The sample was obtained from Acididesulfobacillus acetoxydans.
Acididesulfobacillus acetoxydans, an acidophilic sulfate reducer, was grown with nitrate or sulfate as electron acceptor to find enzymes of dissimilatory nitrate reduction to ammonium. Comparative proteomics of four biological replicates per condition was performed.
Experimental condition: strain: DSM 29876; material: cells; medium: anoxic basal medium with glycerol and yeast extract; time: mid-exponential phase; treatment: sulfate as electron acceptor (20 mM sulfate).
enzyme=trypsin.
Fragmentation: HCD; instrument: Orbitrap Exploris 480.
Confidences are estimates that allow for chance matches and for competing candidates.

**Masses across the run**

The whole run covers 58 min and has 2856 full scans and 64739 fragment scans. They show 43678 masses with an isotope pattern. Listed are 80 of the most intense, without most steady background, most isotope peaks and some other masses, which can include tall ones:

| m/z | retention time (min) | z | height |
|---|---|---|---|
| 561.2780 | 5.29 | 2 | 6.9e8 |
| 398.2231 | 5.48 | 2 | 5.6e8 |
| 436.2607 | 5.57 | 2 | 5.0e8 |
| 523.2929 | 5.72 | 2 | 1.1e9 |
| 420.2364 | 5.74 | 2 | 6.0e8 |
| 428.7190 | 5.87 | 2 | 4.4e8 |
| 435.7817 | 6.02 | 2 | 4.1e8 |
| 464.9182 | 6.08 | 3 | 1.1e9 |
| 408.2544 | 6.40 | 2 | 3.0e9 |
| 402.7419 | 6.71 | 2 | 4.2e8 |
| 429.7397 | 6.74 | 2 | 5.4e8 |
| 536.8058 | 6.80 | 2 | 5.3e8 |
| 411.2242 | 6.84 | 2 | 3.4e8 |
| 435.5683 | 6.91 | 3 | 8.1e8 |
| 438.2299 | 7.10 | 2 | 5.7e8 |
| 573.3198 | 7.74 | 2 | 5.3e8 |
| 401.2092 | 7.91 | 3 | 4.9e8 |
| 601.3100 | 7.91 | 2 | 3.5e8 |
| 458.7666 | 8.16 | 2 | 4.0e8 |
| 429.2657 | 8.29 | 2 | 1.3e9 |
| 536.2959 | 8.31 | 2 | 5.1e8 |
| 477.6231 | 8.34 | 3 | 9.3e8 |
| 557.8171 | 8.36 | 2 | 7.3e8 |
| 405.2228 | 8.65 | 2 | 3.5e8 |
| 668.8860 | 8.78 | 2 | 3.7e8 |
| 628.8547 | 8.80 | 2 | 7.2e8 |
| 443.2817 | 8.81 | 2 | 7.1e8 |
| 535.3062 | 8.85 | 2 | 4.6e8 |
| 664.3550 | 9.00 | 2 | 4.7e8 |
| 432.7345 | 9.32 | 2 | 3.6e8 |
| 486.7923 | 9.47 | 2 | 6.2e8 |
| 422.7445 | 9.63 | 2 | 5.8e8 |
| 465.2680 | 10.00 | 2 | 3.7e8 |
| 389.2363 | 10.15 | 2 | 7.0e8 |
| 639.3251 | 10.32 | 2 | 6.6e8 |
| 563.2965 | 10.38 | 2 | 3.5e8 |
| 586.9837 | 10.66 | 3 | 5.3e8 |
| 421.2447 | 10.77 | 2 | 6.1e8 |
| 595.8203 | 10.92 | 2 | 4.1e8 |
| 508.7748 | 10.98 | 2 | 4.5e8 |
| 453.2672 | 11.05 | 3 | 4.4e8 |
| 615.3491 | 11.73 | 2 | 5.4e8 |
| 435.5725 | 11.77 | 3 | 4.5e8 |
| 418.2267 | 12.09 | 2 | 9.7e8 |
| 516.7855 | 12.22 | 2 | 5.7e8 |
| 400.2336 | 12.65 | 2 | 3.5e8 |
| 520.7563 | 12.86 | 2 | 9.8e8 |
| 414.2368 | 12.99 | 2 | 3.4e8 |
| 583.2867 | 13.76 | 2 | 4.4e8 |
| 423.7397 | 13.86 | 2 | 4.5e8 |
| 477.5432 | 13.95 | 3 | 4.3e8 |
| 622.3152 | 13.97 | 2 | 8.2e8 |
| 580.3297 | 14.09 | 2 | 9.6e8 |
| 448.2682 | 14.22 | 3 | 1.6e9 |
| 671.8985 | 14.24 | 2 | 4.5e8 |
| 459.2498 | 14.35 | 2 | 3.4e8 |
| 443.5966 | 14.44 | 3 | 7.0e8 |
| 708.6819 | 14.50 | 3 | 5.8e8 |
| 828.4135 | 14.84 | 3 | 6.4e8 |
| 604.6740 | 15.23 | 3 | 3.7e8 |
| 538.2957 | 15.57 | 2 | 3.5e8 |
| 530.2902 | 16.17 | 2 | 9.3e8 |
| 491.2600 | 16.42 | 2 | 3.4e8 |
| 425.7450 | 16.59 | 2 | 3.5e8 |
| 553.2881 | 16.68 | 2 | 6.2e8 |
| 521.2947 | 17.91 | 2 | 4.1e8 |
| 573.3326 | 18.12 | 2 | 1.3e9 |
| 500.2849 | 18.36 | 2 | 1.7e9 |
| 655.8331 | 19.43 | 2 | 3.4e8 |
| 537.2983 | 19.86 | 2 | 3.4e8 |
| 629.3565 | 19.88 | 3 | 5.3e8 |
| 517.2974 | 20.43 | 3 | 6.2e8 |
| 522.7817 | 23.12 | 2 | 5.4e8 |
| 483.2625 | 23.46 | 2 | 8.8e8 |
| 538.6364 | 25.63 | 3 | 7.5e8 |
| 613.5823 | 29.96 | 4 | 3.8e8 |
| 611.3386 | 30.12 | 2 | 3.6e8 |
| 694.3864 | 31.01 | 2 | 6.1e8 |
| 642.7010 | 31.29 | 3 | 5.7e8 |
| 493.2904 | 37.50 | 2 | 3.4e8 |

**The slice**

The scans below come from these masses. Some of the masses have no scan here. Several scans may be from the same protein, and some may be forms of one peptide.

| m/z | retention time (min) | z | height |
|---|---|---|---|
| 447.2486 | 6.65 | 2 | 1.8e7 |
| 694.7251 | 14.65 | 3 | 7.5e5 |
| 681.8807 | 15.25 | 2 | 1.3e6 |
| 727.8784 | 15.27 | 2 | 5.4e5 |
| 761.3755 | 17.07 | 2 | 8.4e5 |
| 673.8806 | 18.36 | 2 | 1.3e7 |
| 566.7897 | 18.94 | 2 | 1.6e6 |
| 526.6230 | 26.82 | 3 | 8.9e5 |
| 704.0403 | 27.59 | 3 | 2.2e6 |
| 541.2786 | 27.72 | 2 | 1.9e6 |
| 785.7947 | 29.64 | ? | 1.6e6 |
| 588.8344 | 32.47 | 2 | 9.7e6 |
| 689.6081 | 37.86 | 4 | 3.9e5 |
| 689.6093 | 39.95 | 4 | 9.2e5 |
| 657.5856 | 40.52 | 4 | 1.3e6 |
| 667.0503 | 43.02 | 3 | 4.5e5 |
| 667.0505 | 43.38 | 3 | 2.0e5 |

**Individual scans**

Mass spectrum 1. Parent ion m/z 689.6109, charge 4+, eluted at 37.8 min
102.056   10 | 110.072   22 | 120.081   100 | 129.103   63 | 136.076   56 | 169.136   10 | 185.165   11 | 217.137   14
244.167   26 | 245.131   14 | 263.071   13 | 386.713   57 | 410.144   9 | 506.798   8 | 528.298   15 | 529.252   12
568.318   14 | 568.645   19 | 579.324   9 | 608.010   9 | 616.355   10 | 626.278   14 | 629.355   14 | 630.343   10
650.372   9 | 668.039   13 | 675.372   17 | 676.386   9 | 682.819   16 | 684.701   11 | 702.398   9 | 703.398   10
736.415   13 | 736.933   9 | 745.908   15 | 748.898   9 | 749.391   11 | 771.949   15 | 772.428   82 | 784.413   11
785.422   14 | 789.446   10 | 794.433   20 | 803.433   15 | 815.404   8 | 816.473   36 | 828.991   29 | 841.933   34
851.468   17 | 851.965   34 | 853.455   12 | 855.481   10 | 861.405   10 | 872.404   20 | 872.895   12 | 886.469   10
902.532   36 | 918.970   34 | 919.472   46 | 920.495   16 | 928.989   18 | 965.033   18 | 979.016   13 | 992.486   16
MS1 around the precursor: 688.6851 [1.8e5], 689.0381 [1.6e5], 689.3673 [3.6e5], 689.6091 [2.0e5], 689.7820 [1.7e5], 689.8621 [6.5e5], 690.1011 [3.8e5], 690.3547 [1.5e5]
First choice: KLGQELDLFSLHDEGPGFPFFHPK, 90%
Fragment annotation: 102.056 = imm(E), 110.072 = imm(H), 120.081 = imm(F), 129.103 = y1-H2O, 244.167 = y2, 386.713 = y6++, 528.298 = y4, 675.372 = y5, 748.898 = b13++, 772.428 = y6, 784.413 = b7, 841.933 = b15++, 918.970 = b17++, 919.472 = y7, 992.486 = b18++

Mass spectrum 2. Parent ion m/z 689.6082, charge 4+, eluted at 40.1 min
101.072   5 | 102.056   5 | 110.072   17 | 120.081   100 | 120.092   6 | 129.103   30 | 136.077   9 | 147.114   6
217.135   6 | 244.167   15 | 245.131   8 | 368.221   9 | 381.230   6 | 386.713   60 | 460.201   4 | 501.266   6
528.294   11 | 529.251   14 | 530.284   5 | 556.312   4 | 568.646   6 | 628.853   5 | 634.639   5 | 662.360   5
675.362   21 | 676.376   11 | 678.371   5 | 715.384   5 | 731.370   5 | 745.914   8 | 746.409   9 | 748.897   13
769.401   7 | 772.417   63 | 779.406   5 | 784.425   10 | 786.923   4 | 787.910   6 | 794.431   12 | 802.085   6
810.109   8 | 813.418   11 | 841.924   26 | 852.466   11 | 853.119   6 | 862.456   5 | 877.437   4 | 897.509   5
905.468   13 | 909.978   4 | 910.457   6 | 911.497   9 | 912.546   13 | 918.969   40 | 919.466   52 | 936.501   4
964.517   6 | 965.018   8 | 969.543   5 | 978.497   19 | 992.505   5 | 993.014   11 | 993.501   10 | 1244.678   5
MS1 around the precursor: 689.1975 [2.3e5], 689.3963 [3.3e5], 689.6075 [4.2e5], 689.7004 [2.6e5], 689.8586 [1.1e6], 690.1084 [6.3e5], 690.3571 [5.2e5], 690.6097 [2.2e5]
Same precursor as scan 1, but 2 min later. Recurring here: scan 1's b15++, b17++, b18++, y2, y4, y5, y6 and y6++.
First choice: KLGQELDLFSLHDEGPGFPFFHPK, 99%
Fragment annotation: 101.072 = imm(Q), 102.056 = imm(E), 110.072 = imm(H), 120.081 = imm(F), 129.103 = y1-H2O, 147.114 = y1, 217.135 = FP-CO internal, 244.167 = y2, 245.131 = FP internal, 381.230 = y3, 386.713 = y6++, 528.294 = y4, 556.312 = b5, 675.362 = y5, 748.897 = b13++, 772.417 = y6, 784.425 = b7, 813.418 = b14++, 841.924 = b15++, 897.509 = b8, 910.457 = b17-NH3++, 918.969 = b17++, 919.466 = b17++ M+1, 992.505 = b18++, 993.014 = b18++ M+1, 1244.678 = b11

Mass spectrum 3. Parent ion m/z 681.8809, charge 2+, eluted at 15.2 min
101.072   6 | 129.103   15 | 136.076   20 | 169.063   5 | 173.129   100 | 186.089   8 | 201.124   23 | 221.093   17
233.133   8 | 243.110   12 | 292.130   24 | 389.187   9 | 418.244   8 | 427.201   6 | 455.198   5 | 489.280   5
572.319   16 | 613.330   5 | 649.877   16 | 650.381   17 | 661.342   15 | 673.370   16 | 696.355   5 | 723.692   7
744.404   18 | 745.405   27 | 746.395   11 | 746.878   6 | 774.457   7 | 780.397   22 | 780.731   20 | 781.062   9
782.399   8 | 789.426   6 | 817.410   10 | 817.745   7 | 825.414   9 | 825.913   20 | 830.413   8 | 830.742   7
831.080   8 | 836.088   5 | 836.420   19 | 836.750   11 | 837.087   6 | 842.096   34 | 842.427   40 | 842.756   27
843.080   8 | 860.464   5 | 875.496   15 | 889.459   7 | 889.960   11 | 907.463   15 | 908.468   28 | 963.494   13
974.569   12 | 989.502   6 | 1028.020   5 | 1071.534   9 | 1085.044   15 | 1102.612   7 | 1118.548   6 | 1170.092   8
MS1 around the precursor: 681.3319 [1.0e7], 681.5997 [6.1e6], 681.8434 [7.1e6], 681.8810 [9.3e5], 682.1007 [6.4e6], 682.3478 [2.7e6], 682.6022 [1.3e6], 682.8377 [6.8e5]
First choice: M(ox)LQVTLKDGSVR, 90%
Fragment annotation: 101.072 = imm(Q), 233.133 = a2, 389.187 = b3, 418.244 = y4, 649.877 = p-CH4SO++, 650.381 = p-CH4SO++ M+1, 673.370 = p-NH3++, 774.457 = y7, 875.496 = y8, 974.569 = y9, 1102.612 = y10
Probable co-eluting peptide: YGAYYATPAQTR, charge 2, m/z 681.33; its peaks: 221.093 = b2, 292.130 = b3, 455.198 = b4, 572.319 = y5, 744.404 = y7, 907.463 = y8

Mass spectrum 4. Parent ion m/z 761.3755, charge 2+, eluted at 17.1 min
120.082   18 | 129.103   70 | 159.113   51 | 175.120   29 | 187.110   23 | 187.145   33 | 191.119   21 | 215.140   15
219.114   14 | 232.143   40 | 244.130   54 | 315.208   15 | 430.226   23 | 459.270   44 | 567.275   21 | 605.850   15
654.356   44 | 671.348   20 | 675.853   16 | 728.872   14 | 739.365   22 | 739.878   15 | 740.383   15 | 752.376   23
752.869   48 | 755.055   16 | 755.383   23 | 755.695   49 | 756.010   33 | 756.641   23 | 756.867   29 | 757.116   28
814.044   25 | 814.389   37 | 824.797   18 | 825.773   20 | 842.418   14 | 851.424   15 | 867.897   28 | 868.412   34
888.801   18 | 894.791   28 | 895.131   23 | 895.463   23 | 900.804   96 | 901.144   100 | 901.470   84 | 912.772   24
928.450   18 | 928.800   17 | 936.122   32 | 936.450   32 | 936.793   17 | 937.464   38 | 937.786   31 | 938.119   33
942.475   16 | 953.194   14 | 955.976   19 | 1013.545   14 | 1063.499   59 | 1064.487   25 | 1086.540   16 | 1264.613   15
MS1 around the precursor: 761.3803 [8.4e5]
First choice: TRYAEVMPDVANR, 90%
Fragment annotation: 175.120 = y1, 459.270 = y4, 671.348 = y6, 752.376 = p-H2O++, 752.869 = p-NH3++, 851.424 = b7, 901.470 = y8, 1063.499 = b9, 1264.613 = y11

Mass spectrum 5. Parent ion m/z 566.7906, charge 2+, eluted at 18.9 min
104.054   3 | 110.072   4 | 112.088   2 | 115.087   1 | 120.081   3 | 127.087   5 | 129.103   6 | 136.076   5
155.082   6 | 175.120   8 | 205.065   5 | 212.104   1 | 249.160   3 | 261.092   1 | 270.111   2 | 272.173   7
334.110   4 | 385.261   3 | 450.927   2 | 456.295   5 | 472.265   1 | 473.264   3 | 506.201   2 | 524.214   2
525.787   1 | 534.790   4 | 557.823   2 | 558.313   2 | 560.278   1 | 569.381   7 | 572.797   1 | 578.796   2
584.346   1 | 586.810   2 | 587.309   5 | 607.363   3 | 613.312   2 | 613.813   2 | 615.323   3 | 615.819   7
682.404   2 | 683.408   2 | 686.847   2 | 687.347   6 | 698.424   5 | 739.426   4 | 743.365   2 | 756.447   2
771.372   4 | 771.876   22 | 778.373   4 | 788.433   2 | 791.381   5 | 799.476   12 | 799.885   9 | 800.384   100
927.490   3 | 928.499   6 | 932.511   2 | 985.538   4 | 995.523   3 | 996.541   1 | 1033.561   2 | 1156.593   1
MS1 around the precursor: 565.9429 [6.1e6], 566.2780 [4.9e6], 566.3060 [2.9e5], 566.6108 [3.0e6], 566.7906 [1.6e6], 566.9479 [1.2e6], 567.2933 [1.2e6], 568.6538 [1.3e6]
First choice: M(ox)GETELAIPR, 99%
Fragment annotation: 104.054 = imm(M), 112.088 = imm(R-NH3), 175.120 = y1, 205.065 = b2, 270.111 = b3-CH4SO, 272.173 = y2, 334.110 = b3, 385.261 = y3, 456.295 = y4, 534.790 = p-CH4SO++, 569.381 = y5, 698.424 = y6, 799.476 = y7, 985.538 = y9

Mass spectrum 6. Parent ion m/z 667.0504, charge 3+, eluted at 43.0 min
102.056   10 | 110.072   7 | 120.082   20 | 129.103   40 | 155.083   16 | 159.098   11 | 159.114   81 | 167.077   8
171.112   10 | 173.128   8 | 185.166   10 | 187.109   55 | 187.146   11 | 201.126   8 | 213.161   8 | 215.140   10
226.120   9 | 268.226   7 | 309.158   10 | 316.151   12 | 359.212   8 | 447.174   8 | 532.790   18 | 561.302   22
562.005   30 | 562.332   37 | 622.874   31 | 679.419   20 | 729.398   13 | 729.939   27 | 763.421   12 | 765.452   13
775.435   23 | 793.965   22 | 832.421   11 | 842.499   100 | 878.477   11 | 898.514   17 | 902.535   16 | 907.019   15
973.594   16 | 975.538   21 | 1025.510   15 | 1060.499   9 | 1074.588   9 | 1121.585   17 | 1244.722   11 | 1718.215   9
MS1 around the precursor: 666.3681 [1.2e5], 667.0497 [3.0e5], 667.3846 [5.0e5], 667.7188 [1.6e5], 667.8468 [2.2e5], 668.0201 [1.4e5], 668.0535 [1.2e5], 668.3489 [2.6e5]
First choice: SVEPGATLASLAASISRGLAK, 90%
Fragment annotation: 102.056 = imm(E), 129.103 = y1-H2O, 155.083 = PG internal, 159.114 = a2, 171.112 = GL internal, 187.109 = b2, 187.146 = TL-CO internal, 201.126 = y2-NH3, 215.140 = TL internal, 226.120 = PGA internal, 316.151 = b3, 622.874 = y13++, 679.419 = y14++, 729.939 = y15++, 765.452 = y16++, 793.965 = y17++, 842.499 = y18++, 898.514 = y19-NH3++, 902.535 = y9, 907.019 = y19++, 973.594 = y10, 1244.722 = y13

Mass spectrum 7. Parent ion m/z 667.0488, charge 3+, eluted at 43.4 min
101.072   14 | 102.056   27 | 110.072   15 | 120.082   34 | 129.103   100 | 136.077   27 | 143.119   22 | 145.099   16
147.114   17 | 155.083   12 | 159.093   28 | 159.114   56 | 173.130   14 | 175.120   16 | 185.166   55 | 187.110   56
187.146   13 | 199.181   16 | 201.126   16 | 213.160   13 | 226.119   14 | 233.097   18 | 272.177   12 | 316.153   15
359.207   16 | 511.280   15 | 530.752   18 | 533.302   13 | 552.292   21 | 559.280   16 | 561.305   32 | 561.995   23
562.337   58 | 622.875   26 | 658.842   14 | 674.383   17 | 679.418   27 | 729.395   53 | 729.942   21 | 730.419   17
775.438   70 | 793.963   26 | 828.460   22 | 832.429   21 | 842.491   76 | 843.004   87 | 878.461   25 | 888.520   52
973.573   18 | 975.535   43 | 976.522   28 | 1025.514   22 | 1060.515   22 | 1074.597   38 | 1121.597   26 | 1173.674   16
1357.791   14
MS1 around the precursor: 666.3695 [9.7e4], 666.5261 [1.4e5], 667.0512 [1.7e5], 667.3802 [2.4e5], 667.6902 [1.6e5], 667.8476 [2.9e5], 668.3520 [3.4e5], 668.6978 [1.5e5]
The same precursor as scan 6 and at about the same time. Recurring here: scan 6's b2, b3, y13++, y14++, y15++, y17++ and y18++.
First choice: SVEPGATLASLAASISRGLAK, 90%
Fragment annotation: 102.056 = imm(E), 129.103 = y1-H2O, 147.114 = y1, 159.114 = a2, 187.110 = b2, 201.126 = y2-NH3, 226.119 = PGA internal, 316.153 = b3, 622.875 = y13++, 679.418 = y14++, 729.942 = y15++, 793.963 = y17++, 842.491 = y18++
Probable co-eluting peptide: MEWITLTIDGR, charge 2, m/z 667.85; its peaks: 175.120 = y1, 561.305 = y5, 775.438 = y7, 888.520 = y8, 1074.597 = y9

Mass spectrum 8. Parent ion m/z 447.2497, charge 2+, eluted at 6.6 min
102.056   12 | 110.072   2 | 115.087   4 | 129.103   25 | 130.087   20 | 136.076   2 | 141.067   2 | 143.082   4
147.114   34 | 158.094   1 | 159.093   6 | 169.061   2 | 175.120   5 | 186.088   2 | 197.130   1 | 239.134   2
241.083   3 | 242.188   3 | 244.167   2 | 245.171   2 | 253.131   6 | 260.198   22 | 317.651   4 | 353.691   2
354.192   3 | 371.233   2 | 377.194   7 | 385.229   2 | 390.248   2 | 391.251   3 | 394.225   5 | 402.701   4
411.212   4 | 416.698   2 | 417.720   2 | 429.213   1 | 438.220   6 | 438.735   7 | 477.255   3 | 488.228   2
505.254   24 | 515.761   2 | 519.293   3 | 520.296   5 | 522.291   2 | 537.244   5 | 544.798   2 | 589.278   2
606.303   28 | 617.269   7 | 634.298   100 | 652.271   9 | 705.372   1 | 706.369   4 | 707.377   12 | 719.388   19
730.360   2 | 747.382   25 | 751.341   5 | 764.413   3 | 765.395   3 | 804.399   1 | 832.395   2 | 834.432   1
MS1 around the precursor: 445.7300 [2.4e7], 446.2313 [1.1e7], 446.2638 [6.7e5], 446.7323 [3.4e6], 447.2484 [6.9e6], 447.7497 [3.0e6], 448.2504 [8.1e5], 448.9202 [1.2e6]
First choice: RGYQEIK, 85%
Fragment annotation: 102.056 = imm(E), 129.103 = y1-H2O, 130.087 = y1-NH3, 136.076 = imm(Y), 147.114 = y1, 242.188 = y2-H2O, 253.131 = b4++, 260.198 = y2, 317.651 = b5++, 371.233 = y3-H2O, 377.194 = b3, 438.735 = p-NH3++, 488.228 = b4-NH3, 505.254 = b4, 606.303 = a5, 617.269 = b5-NH3, 634.298 = b5, 719.388 = a6, 730.360 = b6-NH3, 747.382 = b6

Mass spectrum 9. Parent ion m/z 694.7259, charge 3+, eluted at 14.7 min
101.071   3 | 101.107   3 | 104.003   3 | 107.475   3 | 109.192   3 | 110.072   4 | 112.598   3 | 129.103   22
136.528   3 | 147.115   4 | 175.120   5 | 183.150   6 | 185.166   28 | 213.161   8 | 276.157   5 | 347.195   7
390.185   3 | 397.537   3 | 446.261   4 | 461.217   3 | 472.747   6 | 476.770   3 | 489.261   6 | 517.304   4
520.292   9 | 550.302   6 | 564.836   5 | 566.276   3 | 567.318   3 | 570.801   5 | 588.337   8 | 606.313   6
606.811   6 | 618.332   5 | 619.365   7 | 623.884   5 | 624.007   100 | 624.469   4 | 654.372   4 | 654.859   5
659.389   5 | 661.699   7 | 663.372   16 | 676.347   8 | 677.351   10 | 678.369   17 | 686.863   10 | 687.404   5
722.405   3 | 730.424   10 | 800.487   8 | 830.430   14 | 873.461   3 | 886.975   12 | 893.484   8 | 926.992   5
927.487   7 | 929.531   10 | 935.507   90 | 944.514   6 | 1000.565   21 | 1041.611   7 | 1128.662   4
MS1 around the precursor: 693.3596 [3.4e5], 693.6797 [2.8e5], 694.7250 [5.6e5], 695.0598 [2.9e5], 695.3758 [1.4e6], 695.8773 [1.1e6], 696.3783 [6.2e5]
First choice: VLPISERHEKYAQSVVAR, 90%
Fragment annotation: 101.071 = imm(Q), 101.107 = imm(K), 110.072 = imm(H), 175.120 = y1, 185.166 = a2, 213.161 = b2, 624.007 = y16+++, 659.389 = y6, 661.699 = y17+++, 722.405 = y12++, 730.424 = y7, 830.430 = y14++, 886.975 = y15++, 893.484 = y8, 926.992 = y16-NH3++, 927.487 = y16-NH3++ M+1, 935.507 = y16++
Probable co-eluting peptide: M(ox)NKAELVAAVAEK, charge 2, m/z 695.38; its peaks: 147.115 = y1, 276.157 = y2, 347.195 = y3, 390.185 = b3, 446.261 = y4, 461.217 = b4, 517.304 = y5, 588.337 = y6, 687.404 = y7, 800.487 = y8, 873.461 = b8, 929.531 = y9, 1128.662 = y11

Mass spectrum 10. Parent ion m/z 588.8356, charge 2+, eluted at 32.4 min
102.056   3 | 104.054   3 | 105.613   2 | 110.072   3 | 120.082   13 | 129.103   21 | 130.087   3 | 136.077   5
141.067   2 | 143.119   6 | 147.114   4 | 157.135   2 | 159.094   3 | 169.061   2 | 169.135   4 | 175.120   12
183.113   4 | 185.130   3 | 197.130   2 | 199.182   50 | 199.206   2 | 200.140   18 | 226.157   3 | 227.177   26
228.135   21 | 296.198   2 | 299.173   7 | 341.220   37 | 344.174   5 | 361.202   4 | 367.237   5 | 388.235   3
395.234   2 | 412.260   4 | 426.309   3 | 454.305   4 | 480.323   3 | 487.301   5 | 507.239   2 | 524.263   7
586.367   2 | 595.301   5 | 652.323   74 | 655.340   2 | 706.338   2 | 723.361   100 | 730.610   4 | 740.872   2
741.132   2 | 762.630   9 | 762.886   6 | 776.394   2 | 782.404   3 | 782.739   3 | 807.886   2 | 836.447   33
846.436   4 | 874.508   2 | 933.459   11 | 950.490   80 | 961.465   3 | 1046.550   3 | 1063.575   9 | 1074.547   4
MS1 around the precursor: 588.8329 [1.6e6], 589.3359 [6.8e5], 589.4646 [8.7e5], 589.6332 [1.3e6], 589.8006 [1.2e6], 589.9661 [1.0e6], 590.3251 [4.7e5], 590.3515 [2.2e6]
First choice: LLNLAGAYWR, 99%
Fragment annotation: 136.077 = imm(Y), 157.135 = LA-CO internal, 159.094 = imm(W), 175.120 = y1, 185.130 = LA internal, 199.182 = a2, 200.140 = LN-CO internal, 227.177 = b2, 228.135 = LN internal, 299.173 = NLA internal, 341.220 = b3, 344.174 = y2-NH3, 361.202 = y2, 412.260 = LNLA internal, 426.309 = a4, 454.305 = b4, 507.239 = y3-NH3, 524.263 = y3, 595.301 = y4, 652.323 = y5, 706.338 = y6-NH3, 723.361 = y6, 836.447 = y7, 933.459 = y8-NH3, 950.490 = y8, 1046.550 = y9-NH3, 1063.575 = y9

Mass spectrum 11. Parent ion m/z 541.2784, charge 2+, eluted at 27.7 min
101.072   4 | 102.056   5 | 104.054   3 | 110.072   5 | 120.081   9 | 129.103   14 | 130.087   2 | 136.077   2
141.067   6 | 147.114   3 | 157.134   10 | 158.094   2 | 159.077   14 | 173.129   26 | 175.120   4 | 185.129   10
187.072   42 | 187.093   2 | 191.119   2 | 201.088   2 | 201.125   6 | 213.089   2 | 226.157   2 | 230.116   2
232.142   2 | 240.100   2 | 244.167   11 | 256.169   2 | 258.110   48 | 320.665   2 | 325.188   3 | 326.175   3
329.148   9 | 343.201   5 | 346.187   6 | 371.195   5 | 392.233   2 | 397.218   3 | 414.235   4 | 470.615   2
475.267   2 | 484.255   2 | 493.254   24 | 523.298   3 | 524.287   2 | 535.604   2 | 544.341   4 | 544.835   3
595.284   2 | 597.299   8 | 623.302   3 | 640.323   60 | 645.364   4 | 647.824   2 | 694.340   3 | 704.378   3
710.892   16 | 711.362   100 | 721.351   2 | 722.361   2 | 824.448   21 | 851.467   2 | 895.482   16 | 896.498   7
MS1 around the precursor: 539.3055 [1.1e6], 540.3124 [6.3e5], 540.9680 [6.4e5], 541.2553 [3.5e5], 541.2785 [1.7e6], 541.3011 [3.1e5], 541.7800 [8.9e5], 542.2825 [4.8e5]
First choice: GEALAFFNGR, 99%
Fragment annotation: 102.056 = imm(E), 120.081 = imm(F), 157.134 = AL-CO internal, 158.094 = y1-NH3, 159.077 = a2, 175.120 = y1, 185.129 = AL internal, 187.072 = b2, 201.088 = EA internal, 230.116 = a3, 232.142 = y2, 240.100 = b3-H2O, 256.169 = ALA internal, 258.110 = b3, 320.665 = y5++, 343.201 = a4, 346.187 = y3, 371.195 = b4, 493.254 = y4, 623.302 = y5-NH3, 640.323 = y5, 694.340 = y6-NH3, 711.362 = y6, 824.448 = y7, 895.482 = y8

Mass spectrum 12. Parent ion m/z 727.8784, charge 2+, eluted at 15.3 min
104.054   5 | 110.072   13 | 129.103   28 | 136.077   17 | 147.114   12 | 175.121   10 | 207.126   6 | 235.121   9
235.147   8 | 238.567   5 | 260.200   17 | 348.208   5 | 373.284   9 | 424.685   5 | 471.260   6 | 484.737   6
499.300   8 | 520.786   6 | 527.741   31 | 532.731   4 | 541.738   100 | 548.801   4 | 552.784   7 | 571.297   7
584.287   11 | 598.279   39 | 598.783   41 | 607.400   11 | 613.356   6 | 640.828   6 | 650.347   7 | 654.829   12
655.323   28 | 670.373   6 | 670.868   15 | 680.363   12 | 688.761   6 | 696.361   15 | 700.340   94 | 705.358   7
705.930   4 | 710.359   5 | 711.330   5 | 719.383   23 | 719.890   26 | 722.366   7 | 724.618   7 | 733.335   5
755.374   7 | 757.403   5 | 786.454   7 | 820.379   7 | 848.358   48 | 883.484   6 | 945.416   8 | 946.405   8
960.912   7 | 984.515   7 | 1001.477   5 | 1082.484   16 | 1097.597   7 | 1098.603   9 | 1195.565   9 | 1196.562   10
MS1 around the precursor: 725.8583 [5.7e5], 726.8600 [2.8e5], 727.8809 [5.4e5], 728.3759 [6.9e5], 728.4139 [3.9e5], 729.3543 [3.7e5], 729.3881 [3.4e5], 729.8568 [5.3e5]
First choice: DRNGEFEPHIIK, 90%
Fragment annotation: 110.072 = imm(H), 129.103 = y1-H2O, 147.114 = y1, 260.200 = y2, 348.208 = PHI internal, 373.284 = y3, 424.685 = b7++, 532.731 = b9-H2O++, 541.738 = b9++, 598.279 = b10++, 598.783 = b10++ M+1, 607.400 = y5, 654.829 = b11++, 670.373 = y11++, 848.358 = b7, 945.416 = b8, 1082.484 = b9, 1195.565 = b10, 1196.562 = b10 M+1

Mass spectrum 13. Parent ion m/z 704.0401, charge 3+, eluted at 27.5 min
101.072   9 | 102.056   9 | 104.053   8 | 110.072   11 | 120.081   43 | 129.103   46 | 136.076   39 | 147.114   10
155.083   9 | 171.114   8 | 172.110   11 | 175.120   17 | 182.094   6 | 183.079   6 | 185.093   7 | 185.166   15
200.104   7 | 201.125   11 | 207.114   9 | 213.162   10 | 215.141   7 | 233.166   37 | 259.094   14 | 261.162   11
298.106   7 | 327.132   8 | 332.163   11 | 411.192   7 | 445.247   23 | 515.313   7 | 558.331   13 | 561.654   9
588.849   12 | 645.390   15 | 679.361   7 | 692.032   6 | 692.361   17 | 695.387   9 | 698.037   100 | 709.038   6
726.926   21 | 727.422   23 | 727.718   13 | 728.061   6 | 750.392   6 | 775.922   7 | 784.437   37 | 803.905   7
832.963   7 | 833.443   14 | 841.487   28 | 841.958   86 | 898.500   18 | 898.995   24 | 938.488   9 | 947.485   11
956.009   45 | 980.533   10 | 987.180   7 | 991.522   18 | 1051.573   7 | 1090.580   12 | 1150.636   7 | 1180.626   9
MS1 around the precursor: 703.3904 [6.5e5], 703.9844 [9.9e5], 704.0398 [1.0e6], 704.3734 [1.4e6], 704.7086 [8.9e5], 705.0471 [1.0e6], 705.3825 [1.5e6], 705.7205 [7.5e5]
First choice: QADLDDYLFKLEEAKRR, 99%
Fragment annotation: 101.072 = a1, 102.056 = imm(E), 120.081 = imm(F), 136.076 = imm(Y), 172.110 = a2, 175.120 = y1, 182.094 = b2-H2O, 183.079 = b2-NH3, 200.104 = b2, 233.166 = LF-CO internal, 259.094 = EE internal, 261.162 = LF internal, 298.106 = b3-NH3, 411.192 = b4-NH3, 515.313 = y8++, 588.849 = y9++, 645.390 = y10++, 698.037 = p-H2O+++, 726.926 = y11++, 727.422 = y11++ M+1, 775.922 = y12-NH3++, 784.437 = y12++, 833.443 = y13-NH3++, 841.958 = y13++, 898.500 = y14++, 898.995 = y14++ M+1, 947.485 = y15-NH3++, 956.009 = y15++, 991.522 = y16++

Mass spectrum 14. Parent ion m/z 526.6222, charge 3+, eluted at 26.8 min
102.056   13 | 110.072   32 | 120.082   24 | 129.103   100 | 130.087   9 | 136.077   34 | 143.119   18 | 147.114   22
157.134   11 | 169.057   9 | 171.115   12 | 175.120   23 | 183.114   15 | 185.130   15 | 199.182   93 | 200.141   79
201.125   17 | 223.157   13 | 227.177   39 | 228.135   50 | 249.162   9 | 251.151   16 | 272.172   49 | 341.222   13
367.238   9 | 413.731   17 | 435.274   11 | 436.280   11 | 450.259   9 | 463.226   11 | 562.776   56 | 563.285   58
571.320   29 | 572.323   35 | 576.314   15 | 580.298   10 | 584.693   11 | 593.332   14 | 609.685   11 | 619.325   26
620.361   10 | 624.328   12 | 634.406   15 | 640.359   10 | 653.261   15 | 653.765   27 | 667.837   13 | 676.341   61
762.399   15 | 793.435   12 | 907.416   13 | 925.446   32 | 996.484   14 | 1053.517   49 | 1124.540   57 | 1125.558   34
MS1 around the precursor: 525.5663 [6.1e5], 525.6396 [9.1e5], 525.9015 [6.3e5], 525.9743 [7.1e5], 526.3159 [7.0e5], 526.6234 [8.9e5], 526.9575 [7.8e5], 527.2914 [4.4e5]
Relative to scan 10, this peptide measures about 401.19 Da heavier. Shared peaks include scan 10's b2 and b3. Moved by the same mass: scan 10's y1 to 576.314 (y5 here), y2 to 762.399 (y6 here), y3 to 925.446 (y7 here), y4 to 996.484 (y8 here), y5 to 1053.517 (y9 here).
First choice: LLNLAGAYWRGSEK, 99%
Fragment annotation: 102.056 = imm(E), 129.103 = y1-H2O, 130.087 = y1-NH3, 136.077 = imm(Y), 147.114 = y1, 157.134 = LA-CO internal, 185.130 = LA internal, 199.182 = a2, 200.141 = LN-CO internal, 227.177 = b2, 228.135 = LN internal, 341.222 = b3, 463.226 = y7++, 562.776 = y10++, 571.320 = b10-NH3++, 576.314 = y5, 619.325 = y11++, 667.837 = y12-NH3++, 676.341 = y12++, 762.399 = y6, 925.446 = y7, 996.484 = y8, 1053.517 = y9, 1124.540 = y10

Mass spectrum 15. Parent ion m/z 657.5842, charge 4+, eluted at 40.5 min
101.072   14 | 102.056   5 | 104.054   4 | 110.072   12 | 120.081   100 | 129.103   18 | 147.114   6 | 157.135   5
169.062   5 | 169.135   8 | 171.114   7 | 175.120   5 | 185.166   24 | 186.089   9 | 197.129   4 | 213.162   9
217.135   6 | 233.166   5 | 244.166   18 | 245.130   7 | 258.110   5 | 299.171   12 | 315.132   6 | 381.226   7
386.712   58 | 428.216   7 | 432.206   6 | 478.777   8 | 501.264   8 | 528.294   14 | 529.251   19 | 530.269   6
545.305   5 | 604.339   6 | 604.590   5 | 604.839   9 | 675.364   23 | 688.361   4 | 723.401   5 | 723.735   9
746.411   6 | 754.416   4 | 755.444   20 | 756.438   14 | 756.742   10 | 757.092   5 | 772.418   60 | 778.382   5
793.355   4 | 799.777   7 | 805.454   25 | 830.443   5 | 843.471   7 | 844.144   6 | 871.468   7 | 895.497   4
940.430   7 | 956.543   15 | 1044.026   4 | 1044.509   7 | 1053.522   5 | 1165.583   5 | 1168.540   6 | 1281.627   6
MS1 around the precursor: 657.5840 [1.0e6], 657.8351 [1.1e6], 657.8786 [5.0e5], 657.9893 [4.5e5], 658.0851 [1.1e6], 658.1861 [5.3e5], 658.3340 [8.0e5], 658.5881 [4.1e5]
Compared with scan 2, the neutral mass is about 128.10 Da lighter. Recurring here: scan 2's y1, y2, y3, y4, y5, y6 and y6++. Shifted by that mass: scan 2's b5 to 428.216 (b4 here).
First choice: LGQELDLFSLHDEGPGFPFFHPK, 90%
Fragment annotation: 101.072 = imm(Q), 102.056 = imm(E), 110.072 = imm(H), 120.081 = imm(F), 129.103 = y1-H2O, 147.114 = y1, 171.114 = b2, 186.089 = GQ internal, 217.135 = FP-CO internal, 244.166 = y2, 245.130 = FP internal, 258.110 = QE internal, 299.171 = b3, 315.132 = GQE internal, 381.226 = y3, 386.712 = y6++, 428.216 = b4, 432.206 = FFH internal, 528.294 = y4, 675.364 = y5, 772.418 = y6

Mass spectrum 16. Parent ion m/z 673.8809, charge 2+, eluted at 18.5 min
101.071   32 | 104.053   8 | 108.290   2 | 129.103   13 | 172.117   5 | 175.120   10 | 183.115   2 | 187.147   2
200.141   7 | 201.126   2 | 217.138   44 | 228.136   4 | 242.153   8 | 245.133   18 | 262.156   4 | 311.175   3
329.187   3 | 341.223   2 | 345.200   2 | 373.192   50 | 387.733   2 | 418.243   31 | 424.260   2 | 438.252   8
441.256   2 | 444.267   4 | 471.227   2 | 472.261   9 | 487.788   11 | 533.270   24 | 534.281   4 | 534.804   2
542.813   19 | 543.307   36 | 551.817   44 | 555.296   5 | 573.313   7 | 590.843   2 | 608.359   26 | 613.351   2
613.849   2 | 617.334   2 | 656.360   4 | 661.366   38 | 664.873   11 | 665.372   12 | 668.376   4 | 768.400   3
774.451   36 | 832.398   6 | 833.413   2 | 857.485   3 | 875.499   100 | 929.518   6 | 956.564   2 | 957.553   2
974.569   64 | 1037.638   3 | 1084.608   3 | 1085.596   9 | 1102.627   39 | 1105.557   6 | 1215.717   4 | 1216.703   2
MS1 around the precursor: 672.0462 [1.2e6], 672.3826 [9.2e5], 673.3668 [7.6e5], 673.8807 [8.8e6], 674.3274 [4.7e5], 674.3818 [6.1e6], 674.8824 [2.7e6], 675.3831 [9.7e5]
Relative to scan 3, the neutral mass is about 16.00 Da lighter. Recurring here: that scan's y4, y7, y8, y9 and y10. Moved by the same mass: scan 3's b3 to 373.192.
First choice: MLQVTLKDGSVR, 99%
Fragment annotation: 101.071 = imm(Q), 104.053 = imm(M), 175.120 = y1, 183.115 = VT-H2O internal, 200.141 = QV-CO internal, 201.126 = VT internal, 217.138 = a2, 228.136 = QV internal, 242.153 = LQ internal, 245.133 = b2, 341.223 = LQV internal, 345.200 = a3, 373.192 = b3, 387.733 = y7++, 418.243 = y4, 438.252 = y8++, 444.267 = a4, 472.261 = b4, 487.788 = y9++, 533.270 = y5, 542.813 = y10-H2O++, 543.307 = y10-NH3++, 551.817 = y10++, 555.296 = b5-H2O, 573.313 = b5, 608.359 = y11++, 661.366 = y6, 664.873 = p-H2O++, 665.372 = p-NH3++, 774.451 = y7, 857.485 = y8-H2O, 875.499 = y8, 929.518 = b8, 956.564 = y9-H2O, 974.569 = y9, 1084.608 = y10-H2O, 1085.596 = y10-NH3, 1102.627 = y10, 1215.717 = y11

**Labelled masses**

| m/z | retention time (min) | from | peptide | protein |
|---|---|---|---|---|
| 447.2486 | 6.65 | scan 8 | RGYQEIK | thrS |
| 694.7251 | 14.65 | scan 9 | VLPISERHEKYAQSVVAR | thrS |
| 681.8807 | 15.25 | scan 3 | M(ox)LQVTLKDGSVR | thrS |
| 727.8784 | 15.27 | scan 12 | DRNGEFEPHIIK | Mutator family transposase (A0A8S0WF14) |
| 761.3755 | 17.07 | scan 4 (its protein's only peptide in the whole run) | TRYAEVMPDVANR | priA (rests on one peptide) |
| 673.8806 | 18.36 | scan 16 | MLQVTLKDGSVR | thrS |
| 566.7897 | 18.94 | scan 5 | M(ox)GETELAIPR | Mutator family transposase (A0A8S0WF14) |
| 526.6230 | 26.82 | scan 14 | LLNLAGAYWRGSEK | thrS |
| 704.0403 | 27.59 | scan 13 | QADLDDYLFKLEEAKRR | thrS |
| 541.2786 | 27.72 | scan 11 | GEALAFFNGR | thrS |
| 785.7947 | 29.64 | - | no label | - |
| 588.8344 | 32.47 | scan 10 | LLNLAGAYWR | thrS |
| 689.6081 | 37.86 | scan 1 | KLGQELDLFSLHDEGPGFPFFHPK | thrS |
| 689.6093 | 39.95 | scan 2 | KLGQELDLFSLHDEGPGFPFFHPK | thrS |
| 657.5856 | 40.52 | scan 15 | LGQELDLFSLHDEGPGFPFFHPK | thrS |
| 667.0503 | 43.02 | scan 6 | SVEPGATLASLAASISRGLAK | thrS |
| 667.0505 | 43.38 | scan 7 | SVEPGATLASLAASISRGLAK | thrS |

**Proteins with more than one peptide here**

- Scans 1, 2, 3, 6, 7, 8, 9, 10, 11, 13, 14, 15 and 16: 10 peptides of Threonine--tRNA ligase (thrS, A0A8S0Y1T8). These scans cover residues 1-33, 142-151, 197-210, 225-241, 245-268, 287-293 and 542-559 of its 644 residues.
- Scans 5 and 12: 2 peptides of Mutator family transposase (DEACI_1235, A0A8S0WF14). These scans cover residues 74-95 of its 403 residues.